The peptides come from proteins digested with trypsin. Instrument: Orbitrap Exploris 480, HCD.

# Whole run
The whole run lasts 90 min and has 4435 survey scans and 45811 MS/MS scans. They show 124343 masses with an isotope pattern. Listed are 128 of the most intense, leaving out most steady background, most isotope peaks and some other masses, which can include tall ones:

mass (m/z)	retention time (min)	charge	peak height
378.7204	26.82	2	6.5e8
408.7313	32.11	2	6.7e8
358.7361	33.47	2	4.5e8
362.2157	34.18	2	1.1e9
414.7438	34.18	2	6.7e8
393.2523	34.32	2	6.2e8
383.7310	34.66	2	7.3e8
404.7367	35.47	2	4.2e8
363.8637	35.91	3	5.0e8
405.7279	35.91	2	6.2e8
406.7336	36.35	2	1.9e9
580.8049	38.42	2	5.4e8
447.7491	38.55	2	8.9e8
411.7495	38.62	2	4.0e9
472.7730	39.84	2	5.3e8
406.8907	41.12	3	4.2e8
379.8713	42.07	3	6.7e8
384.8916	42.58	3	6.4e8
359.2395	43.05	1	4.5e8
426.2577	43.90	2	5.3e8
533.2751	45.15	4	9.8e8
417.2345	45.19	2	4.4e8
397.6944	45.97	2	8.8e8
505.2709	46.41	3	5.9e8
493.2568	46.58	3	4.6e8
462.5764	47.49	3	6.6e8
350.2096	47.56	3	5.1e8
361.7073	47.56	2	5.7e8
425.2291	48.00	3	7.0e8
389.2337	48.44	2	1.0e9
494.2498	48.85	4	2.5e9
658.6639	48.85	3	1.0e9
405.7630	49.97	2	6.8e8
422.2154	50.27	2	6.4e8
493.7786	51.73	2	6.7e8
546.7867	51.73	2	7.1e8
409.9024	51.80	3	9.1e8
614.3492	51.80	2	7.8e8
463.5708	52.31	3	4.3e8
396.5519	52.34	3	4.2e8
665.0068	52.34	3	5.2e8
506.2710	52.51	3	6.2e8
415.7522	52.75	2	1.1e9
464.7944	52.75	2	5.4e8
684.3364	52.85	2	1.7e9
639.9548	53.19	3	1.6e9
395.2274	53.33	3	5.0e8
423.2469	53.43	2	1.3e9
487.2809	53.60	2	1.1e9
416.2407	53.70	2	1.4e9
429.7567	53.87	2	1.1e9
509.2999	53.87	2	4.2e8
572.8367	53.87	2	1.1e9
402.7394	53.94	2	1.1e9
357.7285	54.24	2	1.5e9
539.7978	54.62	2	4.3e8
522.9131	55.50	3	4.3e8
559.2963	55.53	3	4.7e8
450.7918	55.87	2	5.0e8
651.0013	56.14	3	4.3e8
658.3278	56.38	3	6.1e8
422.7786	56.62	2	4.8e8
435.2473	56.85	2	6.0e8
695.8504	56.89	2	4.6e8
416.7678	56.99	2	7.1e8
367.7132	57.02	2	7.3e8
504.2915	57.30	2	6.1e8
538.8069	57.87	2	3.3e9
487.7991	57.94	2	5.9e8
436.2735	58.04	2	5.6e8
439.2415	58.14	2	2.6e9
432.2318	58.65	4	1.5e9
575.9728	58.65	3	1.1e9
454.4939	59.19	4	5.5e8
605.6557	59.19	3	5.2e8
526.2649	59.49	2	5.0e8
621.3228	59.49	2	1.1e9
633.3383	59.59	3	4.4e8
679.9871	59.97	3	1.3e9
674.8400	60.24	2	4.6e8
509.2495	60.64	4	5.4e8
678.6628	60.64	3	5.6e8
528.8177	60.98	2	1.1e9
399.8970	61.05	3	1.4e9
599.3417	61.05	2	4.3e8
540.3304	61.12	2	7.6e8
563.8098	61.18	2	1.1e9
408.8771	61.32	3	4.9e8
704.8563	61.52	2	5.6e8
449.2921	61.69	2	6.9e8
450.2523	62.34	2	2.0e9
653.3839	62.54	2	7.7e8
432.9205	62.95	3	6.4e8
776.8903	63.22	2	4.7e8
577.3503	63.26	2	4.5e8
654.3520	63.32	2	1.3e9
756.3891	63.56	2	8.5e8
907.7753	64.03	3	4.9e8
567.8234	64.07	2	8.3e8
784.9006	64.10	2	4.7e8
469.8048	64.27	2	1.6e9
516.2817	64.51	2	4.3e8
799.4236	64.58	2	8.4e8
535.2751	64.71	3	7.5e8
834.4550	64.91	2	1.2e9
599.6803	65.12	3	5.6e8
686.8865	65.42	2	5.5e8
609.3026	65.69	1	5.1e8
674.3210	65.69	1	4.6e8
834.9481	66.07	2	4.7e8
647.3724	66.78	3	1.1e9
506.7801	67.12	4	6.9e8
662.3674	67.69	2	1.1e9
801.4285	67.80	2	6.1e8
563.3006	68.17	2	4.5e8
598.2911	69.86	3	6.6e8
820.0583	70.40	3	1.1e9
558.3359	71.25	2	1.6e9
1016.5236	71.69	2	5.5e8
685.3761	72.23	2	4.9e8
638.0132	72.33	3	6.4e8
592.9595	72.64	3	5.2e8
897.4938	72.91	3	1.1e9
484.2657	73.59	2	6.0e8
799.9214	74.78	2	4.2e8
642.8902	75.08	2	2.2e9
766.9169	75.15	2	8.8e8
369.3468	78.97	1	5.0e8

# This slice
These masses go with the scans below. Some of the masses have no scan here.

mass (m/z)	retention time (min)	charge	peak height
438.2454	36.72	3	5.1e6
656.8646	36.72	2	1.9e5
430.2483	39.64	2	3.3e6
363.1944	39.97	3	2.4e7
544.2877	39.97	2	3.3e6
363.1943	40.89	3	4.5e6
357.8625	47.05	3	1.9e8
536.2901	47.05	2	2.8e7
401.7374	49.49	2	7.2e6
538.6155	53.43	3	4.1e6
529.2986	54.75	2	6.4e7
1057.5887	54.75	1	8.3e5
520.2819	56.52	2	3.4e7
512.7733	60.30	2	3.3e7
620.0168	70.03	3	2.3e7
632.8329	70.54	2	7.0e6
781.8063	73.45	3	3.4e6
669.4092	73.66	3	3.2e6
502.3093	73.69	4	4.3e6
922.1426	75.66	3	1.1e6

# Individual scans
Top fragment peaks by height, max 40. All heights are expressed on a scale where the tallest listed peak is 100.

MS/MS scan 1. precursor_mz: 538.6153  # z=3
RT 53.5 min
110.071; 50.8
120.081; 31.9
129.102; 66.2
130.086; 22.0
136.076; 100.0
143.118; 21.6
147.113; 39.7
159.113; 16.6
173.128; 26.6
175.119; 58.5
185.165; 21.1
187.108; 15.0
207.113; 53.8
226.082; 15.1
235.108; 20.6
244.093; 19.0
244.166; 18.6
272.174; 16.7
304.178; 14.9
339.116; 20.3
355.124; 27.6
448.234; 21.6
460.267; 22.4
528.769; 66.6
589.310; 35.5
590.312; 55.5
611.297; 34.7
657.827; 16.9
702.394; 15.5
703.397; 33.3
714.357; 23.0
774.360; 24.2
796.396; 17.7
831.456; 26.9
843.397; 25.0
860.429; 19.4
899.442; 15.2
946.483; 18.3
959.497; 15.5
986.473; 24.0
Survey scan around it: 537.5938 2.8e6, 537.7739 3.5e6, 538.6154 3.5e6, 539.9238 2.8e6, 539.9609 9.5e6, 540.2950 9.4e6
Putative IDs:
* VSLGGTLSGEHGIGMAK, probability 0.90
Peak labels: {"110.071": "imm(H)", "129.102": "y1-H2O", "130.086": "y1-NH3", "147.113": "y1", "159.113": "a2", "187.108": "b2", "657.827": "y14++", "899.442": "y9", "986.473": "y10"}

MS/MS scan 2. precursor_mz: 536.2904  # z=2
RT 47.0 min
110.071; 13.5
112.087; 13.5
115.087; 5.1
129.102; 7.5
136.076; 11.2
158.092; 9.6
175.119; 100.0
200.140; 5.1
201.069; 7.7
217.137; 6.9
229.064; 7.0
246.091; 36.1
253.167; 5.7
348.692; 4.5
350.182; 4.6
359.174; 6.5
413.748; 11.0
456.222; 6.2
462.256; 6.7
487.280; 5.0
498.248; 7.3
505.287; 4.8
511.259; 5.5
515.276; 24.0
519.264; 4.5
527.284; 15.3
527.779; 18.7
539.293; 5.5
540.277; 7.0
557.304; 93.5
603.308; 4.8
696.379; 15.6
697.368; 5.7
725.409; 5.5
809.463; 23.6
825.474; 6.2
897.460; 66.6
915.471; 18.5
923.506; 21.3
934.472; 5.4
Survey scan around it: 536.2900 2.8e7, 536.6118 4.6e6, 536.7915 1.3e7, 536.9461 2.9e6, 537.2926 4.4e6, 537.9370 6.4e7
Putative IDs:
* MNLRPLGDR, probability 0.99
Peak labels: {"112.087": "imm(R-NH3)", "158.092": "y1-NH3", "175.119": "y1", "229.064": "b2-NH3", "246.091": "b2", "348.692": "y6-NH3++", "359.174": "b3", "413.748": "y7++", "462.256": "y8-NH3++", "487.280": "a4", "498.248": "b4-NH3", "515.276": "b4", "527.284": "prec-H2O++", "527.779": "prec-NH3++", "539.293": "y5-H2O", "540.277": "y5-NH3", "557.304": "y5", "696.379": "y6-NH3", "725.409": "b6", "809.463": "y7-NH3", "897.460": "b8", "923.506": "y8-NH3"}

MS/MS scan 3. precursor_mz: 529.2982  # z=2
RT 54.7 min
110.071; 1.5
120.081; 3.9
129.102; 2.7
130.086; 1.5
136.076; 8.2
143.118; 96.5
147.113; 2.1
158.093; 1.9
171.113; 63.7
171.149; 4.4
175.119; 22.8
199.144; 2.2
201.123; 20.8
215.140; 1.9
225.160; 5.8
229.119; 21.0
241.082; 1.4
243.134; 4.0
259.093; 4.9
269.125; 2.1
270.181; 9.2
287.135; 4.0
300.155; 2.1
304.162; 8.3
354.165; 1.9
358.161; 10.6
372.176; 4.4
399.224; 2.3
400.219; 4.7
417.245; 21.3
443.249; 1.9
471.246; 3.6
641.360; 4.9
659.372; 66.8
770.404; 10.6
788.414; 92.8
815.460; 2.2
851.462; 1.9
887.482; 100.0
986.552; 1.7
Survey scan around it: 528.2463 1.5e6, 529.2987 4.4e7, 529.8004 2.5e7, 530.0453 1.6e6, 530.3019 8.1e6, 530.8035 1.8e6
Putative IDs:
* AVVEEIIER, probability 0.99
Peak labels: {"143.118": "a2", "158.093": "y1-NH3", "171.113": "b2", "171.149": "internal-VV-CO", "175.119": "y1", "199.144": "internal-VV", "201.123": "internal-VE-CO", "215.140": "internal-EI-CO", "229.119": "internal-VE", "241.082": "internal-EE-H2O", "243.134": "internal-EI", "259.093": "internal-EE", "270.181": "b3", "287.135": "y2-NH3", "304.162": "y2", "354.165": "internal-EEI-H2O", "358.161": "internal-VEE", "372.176": "internal-EEI", "399.224": "b4", "400.219": "y3-NH3", "417.245": "y3", "471.246": "internal-VEEI", "659.372": "y5", "770.404": "y6-H2O", "788.414": "y6", "887.482": "y7", "986.552": "y8"}

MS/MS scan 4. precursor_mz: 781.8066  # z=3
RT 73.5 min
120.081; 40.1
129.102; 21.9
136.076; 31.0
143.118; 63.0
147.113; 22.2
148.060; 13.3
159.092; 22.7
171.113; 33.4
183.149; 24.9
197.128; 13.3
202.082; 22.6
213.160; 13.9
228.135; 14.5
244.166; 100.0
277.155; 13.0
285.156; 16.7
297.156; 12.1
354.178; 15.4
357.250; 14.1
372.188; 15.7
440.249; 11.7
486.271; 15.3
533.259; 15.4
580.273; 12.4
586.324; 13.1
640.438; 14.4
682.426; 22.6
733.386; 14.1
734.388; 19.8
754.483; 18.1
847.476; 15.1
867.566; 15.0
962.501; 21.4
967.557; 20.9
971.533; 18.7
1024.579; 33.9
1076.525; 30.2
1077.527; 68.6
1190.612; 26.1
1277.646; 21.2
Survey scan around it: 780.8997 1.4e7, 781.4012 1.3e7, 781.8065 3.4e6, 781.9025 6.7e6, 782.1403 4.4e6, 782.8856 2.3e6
Putative IDs:
* RVVVIDVGEGPLELINPVIIAK, probability 0.45
* RVVVIDVGEGPIELINPVIIAK, probability 0.45
Mass alone cannot separate the I and L versions.
Peak labels (top candidate): {"120.081": "b2-NH3++", "129.102": "y1-H2O", "147.113": "y1", "640.438": "y6", "682.426": "b6", "754.483": "y7", "867.566": "y8", "967.557": "b9", "1024.579": "b10"}

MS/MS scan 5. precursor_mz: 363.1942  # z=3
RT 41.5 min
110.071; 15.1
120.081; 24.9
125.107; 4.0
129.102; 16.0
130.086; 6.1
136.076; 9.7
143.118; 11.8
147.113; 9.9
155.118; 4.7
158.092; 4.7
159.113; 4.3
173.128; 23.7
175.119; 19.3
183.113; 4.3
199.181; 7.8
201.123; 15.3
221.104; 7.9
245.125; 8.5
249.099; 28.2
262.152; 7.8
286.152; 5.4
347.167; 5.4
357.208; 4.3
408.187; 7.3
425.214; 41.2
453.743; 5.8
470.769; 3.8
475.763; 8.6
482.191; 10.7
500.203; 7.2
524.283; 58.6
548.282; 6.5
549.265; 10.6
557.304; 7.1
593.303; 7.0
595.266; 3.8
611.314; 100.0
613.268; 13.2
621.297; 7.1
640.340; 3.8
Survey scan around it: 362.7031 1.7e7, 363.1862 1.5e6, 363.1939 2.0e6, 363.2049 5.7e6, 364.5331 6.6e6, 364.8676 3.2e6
Putative IDs:
* M[Oxidation]NLRPLGDR, probability 0.90
Peak labels: {"158.092": "y1-NH3", "175.119": "y1", "347.167": "y3", "357.208": "y6++", "470.769": "y8++", "557.304": "y5"}

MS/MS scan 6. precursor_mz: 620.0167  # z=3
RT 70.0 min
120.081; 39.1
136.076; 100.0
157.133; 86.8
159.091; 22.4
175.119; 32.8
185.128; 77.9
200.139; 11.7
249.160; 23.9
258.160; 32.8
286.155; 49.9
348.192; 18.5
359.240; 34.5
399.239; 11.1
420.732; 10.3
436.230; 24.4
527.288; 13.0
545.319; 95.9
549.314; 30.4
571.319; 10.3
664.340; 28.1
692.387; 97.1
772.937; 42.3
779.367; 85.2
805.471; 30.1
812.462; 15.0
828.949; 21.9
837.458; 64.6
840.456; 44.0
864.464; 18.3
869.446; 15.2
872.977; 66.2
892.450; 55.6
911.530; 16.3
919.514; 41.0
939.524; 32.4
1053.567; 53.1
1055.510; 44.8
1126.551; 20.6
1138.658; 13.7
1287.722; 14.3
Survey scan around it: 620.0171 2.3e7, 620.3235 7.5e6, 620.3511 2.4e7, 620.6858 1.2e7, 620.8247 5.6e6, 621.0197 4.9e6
Putative IDs:
* LAETRPTAVNLFWALR, probability 0.99
Peak labels: {"120.081": "imm(F)", "157.133": "a2", "159.091": "imm(W)", "175.119": "y1", "185.128": "b2", "359.240": "y3", "420.732": "b8++", "527.288": "b10++", "545.319": "y4", "571.319": "b5", "692.387": "y5", "772.937": "y13++", "805.471": "y6", "812.462": "a8", "828.949": "y14-NH3++", "837.458": "y14++", "840.456": "b8", "864.464": "y15-NH3++", "872.977": "y15++", "911.530": "a9", "919.514": "y7", "939.524": "b9", "1053.567": "b10", "1287.722": "y11"}
Probable second peptide in the scan: LAYLDDIFGGR [z=2] - b3 348.192, y4 436.230, y5 549.314, y6 664.340, y7 779.367, y8 892.450, y9 1055.510, y10 1126.551

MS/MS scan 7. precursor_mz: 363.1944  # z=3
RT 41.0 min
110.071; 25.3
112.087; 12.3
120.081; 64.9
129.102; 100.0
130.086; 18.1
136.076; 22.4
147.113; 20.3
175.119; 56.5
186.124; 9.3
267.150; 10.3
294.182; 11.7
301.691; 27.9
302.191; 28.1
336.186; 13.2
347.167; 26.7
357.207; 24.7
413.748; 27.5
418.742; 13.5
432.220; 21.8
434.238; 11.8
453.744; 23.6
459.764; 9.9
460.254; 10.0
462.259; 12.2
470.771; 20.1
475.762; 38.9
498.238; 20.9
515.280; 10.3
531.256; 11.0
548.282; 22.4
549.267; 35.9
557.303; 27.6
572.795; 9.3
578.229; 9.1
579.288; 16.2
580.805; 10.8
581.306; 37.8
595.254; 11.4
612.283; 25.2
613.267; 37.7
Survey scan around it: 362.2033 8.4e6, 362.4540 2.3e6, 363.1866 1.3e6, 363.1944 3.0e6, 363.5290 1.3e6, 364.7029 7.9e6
The same precursor as scan 5 and at about the same time. The peaks in common include scan 5's y1, y3, y5, y6++ and y8++.
Putative IDs:
* M[Oxidation]NLRPLGDR, probability 0.99
Peak labels: {"112.087": "imm(R-NH3)", "175.119": "y1", "347.167": "y3", "357.207": "y6++", "413.748": "y7++", "460.254": "y4", "462.259": "y8-NH3++", "470.771": "y8++", "557.303": "y5"}

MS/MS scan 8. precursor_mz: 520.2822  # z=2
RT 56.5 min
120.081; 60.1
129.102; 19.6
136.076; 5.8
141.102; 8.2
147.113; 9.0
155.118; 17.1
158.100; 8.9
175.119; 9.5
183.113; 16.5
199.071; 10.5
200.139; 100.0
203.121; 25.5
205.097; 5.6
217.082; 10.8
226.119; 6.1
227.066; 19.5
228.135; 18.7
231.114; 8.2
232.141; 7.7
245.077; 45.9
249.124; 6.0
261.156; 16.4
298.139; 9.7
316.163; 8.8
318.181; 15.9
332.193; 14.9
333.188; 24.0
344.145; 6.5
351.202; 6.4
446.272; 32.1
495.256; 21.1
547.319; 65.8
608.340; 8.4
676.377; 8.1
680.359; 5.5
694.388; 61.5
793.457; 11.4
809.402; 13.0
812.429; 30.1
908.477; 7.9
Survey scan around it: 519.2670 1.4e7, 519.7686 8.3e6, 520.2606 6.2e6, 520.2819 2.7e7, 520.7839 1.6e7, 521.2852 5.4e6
Putative IDs:
* NIGFIYANK, probability 0.99
Peak labels: {"120.081": "imm(F)", "129.102": "y1-H2O", "136.076": "imm(Y)", "147.113": "y1", "200.139": "a2", "228.135": "b2", "261.156": "y2", "318.181": "internal-IGF", "332.193": "y3", "495.256": "y4", "608.340": "y5", "812.429": "y7"}

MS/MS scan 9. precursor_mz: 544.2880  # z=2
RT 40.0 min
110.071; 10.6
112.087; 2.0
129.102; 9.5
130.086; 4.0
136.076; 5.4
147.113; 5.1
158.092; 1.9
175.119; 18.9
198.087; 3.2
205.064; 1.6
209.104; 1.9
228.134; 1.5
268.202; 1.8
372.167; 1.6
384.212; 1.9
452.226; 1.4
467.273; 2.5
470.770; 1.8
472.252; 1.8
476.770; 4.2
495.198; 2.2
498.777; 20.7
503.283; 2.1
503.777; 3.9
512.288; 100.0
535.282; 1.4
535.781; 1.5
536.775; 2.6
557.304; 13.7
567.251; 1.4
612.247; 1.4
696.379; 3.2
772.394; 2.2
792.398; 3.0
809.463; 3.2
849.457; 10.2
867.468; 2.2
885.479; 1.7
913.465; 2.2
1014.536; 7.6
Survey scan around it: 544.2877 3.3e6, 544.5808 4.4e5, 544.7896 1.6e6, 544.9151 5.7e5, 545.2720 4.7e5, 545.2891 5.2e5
Same neutral mass as scan 7, at another charge. Shared peaks include scan 7's y1, y5 and y8++.
Putative IDs:
* M[Oxidation]NLRPLGDR, probability 0.90
Peak labels: {"112.087": "imm(R-NH3)", "158.092": "y1-NH3", "175.119": "y1", "198.087": "b2-CH4SO", "467.273": "b4-CH4SO", "470.770": "y8++", "512.288": "prec-CH4SO++", "535.282": "prec-H2O++", "535.781": "prec-NH3++", "557.304": "y5", "696.379": "y6-NH3", "809.463": "y7-NH3", "849.457": "b8-CH4SO", "913.465": "b8"}

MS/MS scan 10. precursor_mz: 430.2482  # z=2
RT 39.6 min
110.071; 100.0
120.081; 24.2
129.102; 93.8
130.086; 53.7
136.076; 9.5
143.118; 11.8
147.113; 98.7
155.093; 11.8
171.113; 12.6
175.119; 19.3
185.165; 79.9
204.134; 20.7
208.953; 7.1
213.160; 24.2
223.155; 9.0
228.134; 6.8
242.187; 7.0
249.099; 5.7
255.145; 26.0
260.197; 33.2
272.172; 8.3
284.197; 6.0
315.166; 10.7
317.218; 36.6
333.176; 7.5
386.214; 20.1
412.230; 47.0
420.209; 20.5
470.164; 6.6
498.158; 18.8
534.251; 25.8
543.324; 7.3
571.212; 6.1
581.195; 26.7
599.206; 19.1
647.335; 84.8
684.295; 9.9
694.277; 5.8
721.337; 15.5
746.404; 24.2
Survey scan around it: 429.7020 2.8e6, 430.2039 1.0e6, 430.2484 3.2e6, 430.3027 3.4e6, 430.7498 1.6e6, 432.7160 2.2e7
Putative IDs:
* IVLNSEGK, probability 0.99
Peak labels: {"129.102": "y1-H2O", "130.086": "y1-NH3", "147.113": "y1", "185.165": "a2", "204.134": "y2", "213.160": "b2", "228.134": "internal-LN", "315.166": "y3-H2O", "333.176": "y3", "420.209": "y4", "534.251": "y5", "647.335": "y6", "746.404": "y7"}

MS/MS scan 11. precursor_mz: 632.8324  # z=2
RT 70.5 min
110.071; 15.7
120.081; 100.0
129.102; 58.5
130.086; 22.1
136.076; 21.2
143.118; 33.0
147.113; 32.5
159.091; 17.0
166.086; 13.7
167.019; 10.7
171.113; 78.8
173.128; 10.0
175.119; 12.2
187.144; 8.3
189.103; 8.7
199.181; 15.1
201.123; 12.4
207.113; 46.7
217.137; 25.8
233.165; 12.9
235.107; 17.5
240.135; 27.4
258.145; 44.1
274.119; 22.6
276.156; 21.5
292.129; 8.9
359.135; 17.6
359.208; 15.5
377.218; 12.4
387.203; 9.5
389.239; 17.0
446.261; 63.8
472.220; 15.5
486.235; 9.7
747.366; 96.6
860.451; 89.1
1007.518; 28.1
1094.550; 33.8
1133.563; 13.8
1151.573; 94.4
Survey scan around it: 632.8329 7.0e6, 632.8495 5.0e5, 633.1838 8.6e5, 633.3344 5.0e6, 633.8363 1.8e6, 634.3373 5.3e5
Putative IDs:
* IGSFLDWGLEK, probability 0.99
Peak labels: {"120.081": "imm(F)", "129.102": "y1-H2O", "130.086": "y1-NH3", "143.118": "a2", "147.113": "y1", "159.091": "imm(W)", "171.113": "b2", "207.113": "internal-SF-CO", "235.107": "internal-SF", "240.135": "b3-H2O", "258.145": "b3", "274.119": "internal-GSF-H2O", "276.156": "y2", "292.129": "internal-GSF", "359.135": "internal-DWG", "387.203": "b4-H2O", "389.239": "y3", "446.261": "y4", "472.220": "internal-LDWG", "486.235": "internal-WGLE", "747.366": "y6", "860.451": "y7", "1007.518": "y8", "1094.550": "y9", "1133.563": "y10-H2O", "1151.573": "y10"}

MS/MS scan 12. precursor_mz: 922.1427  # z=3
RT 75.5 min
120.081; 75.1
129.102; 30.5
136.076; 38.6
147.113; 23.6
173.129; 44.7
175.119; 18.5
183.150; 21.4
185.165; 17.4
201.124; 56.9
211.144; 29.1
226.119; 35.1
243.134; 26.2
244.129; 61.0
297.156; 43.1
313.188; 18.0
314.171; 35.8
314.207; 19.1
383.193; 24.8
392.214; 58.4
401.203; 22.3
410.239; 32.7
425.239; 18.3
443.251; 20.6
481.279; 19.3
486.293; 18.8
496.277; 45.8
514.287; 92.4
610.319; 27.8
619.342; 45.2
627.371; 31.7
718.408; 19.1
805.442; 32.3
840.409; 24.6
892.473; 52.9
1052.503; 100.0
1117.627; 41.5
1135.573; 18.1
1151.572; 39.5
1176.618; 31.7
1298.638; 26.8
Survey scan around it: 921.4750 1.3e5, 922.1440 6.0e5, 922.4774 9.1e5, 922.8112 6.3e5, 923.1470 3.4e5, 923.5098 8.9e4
Putative IDs:
* SLIEAIPQALAETEFVC[Carbamidomethyl]SSVNIGSTK, probability 0.99
Peak labels: {"120.081": "imm(F)", "129.102": "y1-H2O", "147.113": "y1", "173.129": "a2", "183.150": "internal-IP-CO", "201.124": "b2", "211.144": "internal-IP", "226.119": "internal-PQ", "243.134": "internal-IE", "297.156": "internal-PQA", "313.188": "internal-QAL", "314.171": "internal-IEA", "314.207": "b3", "392.214": "y4", "410.239": "internal-AIPQ", "425.239": "b4-H2O", "443.251": "b4", "481.279": "internal-PQALA", "486.293": "a5", "496.277": "b5-H2O", "514.287": "b5", "610.319": "internal-PQALAE", "619.342": "y6", "627.371": "b6", "718.408": "y7", "805.442": "y8", "892.473": "y9", "1052.503": "y10", "1151.572": "y11", "1298.638": "y12"}

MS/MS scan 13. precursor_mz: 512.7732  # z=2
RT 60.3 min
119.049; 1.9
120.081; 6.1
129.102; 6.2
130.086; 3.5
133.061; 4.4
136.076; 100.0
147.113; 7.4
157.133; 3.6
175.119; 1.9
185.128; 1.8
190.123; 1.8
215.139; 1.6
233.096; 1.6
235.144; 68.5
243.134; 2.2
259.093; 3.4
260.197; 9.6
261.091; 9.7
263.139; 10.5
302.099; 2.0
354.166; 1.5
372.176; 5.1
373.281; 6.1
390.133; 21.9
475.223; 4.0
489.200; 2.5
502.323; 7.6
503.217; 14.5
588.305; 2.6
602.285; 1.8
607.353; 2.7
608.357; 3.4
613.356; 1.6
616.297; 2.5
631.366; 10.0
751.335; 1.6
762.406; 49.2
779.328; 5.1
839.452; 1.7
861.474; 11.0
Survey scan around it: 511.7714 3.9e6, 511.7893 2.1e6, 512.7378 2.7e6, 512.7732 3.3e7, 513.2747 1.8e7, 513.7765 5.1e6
Putative IDs:
* YVMEELLK, probability 0.99
Peak labels: {"129.102": "y1-H2O", "130.086": "y1-NH3", "136.076": "imm(Y)", "147.113": "y1", "215.139": "internal-EL-CO", "233.096": "internal-ME-CO", "235.144": "a2", "243.134": "internal-EL", "259.093": "internal-EE", "260.197": "y2", "261.091": "internal-ME", "263.139": "b2", "354.166": "internal-EEL-H2O", "372.176": "internal-EEL", "373.281": "y3", "390.133": "internal-MEE", "489.200": "internal-VMEE", "502.323": "y4", "503.217": "internal-MEEL", "613.356": "y5-H2O", "631.366": "y5", "762.406": "y6", "861.474": "y7"}

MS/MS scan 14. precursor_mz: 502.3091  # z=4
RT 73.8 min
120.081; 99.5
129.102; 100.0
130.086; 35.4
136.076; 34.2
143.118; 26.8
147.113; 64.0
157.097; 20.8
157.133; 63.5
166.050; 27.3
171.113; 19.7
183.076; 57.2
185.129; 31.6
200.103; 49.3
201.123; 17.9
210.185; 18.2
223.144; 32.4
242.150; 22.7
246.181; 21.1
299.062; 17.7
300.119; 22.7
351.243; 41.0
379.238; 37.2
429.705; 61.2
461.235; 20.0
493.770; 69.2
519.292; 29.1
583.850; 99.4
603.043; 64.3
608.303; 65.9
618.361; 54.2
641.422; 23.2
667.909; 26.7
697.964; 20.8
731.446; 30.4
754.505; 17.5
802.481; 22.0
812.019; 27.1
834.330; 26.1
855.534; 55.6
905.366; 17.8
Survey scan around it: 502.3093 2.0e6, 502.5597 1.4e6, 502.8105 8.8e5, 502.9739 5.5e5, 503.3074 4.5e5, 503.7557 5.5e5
Putative IDs:
* AQPSDLLKRIQGLLVQVK, probability 0.90
Peak labels: {"129.102": "y1-H2O", "130.086": "y1-NH3", "147.113": "y1", "183.076": "b2-NH3", "200.103": "b2", "246.181": "y2", "300.119": "internal-PSD", "603.043": "y16+++", "641.422": "y11++", "697.964": "y12++", "754.505": "y13++", "812.019": "y14++", "855.534": "y15++"}
Probable second peptide in the scan: AIGVPPGLAIVAFGPK [z=3] - b2 185.129, b3 242.150, y5 519.292, y6 618.361, y7 731.446, y8 802.481

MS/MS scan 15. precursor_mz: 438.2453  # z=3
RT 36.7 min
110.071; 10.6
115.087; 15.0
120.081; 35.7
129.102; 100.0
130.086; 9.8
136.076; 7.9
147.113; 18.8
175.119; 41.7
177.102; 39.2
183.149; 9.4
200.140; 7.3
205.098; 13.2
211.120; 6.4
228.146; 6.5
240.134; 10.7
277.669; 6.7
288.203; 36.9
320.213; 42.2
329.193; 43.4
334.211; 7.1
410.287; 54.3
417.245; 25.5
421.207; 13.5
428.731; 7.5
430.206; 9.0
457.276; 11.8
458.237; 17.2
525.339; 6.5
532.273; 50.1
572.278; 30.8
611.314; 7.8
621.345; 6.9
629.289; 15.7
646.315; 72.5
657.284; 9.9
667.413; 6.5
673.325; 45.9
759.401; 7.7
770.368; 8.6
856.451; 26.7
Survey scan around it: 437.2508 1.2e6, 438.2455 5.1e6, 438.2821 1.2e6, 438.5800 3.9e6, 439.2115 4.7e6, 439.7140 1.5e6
Putative IDs:
* AKKEPLNDELR, probability 0.99
Peak labels: {"175.119": "y1", "200.140": "b2", "277.669": "b5++", "288.203": "y2", "334.211": "b6++", "417.245": "y3", "428.731": "y7++", "457.276": "b4", "532.273": "y4", "621.345": "y10++", "629.289": "y5-NH3", "646.315": "y5", "667.413": "b6", "759.401": "y6", "856.451": "y7"}
Probable second peptide in the scan: GFTNEPGR [z=2] - b2 205.098, y3 329.193, y4 458.237, y5 572.278, y6 673.325

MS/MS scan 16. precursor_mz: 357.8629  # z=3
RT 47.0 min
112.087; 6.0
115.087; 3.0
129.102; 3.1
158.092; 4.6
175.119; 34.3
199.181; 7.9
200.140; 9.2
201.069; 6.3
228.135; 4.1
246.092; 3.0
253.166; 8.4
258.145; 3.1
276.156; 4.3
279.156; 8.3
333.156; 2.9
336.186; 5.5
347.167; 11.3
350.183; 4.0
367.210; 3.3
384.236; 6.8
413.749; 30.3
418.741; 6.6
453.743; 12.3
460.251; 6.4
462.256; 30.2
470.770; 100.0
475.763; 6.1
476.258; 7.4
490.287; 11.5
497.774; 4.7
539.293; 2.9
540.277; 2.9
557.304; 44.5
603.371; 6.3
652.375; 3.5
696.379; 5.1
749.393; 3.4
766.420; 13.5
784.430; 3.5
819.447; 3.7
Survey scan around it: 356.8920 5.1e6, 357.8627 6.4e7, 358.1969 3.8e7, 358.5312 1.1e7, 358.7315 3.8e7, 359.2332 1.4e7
The same neutral mass as scan 2, in a different charge state and at about the same time. Shared peaks include scan 2's b2, y1, y5 and y7++.
Putative IDs:
* MNLRPLGDR, probability 0.99
Peak labels: {"112.087": "imm(R-NH3)", "158.092": "y1-NH3", "175.119": "y1", "200.140": "internal-NL-CO", "228.135": "internal-NL", "246.092": "b2", "258.145": "b4++", "279.156": "y5++", "347.167": "y3", "384.236": "internal-NLR", "413.749": "y7++", "460.251": "y4", "462.256": "y8-NH3++", "470.770": "y8++", "539.293": "y5-H2O", "540.277": "y5-NH3", "557.304": "y5", "696.379": "y6-NH3"}

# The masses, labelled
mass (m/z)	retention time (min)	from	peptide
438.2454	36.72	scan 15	AKKEPLNDELR
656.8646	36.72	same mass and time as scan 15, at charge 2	AKKEPLNDELR
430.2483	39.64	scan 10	IVLNSEGK
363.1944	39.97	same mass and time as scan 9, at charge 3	M[Oxidation]NLRPLGDR
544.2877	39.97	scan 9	M[Oxidation]NLRPLGDR
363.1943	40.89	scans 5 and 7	M[Oxidation]NLRPLGDR
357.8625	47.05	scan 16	MNLRPLGDR
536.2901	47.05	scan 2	MNLRPLGDR
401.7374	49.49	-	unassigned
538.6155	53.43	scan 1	VSLGGTLSGEHGIGMAK
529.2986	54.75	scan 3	AVVEEIIER
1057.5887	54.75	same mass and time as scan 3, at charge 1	AVVEEIIER
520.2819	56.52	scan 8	NIGFIYANK
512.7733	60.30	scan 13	YVMEELLK
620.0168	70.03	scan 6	LAETRPTAVNLFWALR
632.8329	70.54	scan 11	IGSFLDWGLEK
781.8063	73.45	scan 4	RVVVIDVGEGPLELINPVIIAK (I or L uncertain)
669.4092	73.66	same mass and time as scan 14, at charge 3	AQPSDLLKRIQGLLVQVK
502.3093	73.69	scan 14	AQPSDLLKRIQGLLVQVK
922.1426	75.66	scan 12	SLIEAIPQALAETEFVC[Carbamidomethyl]SSVNIGSTK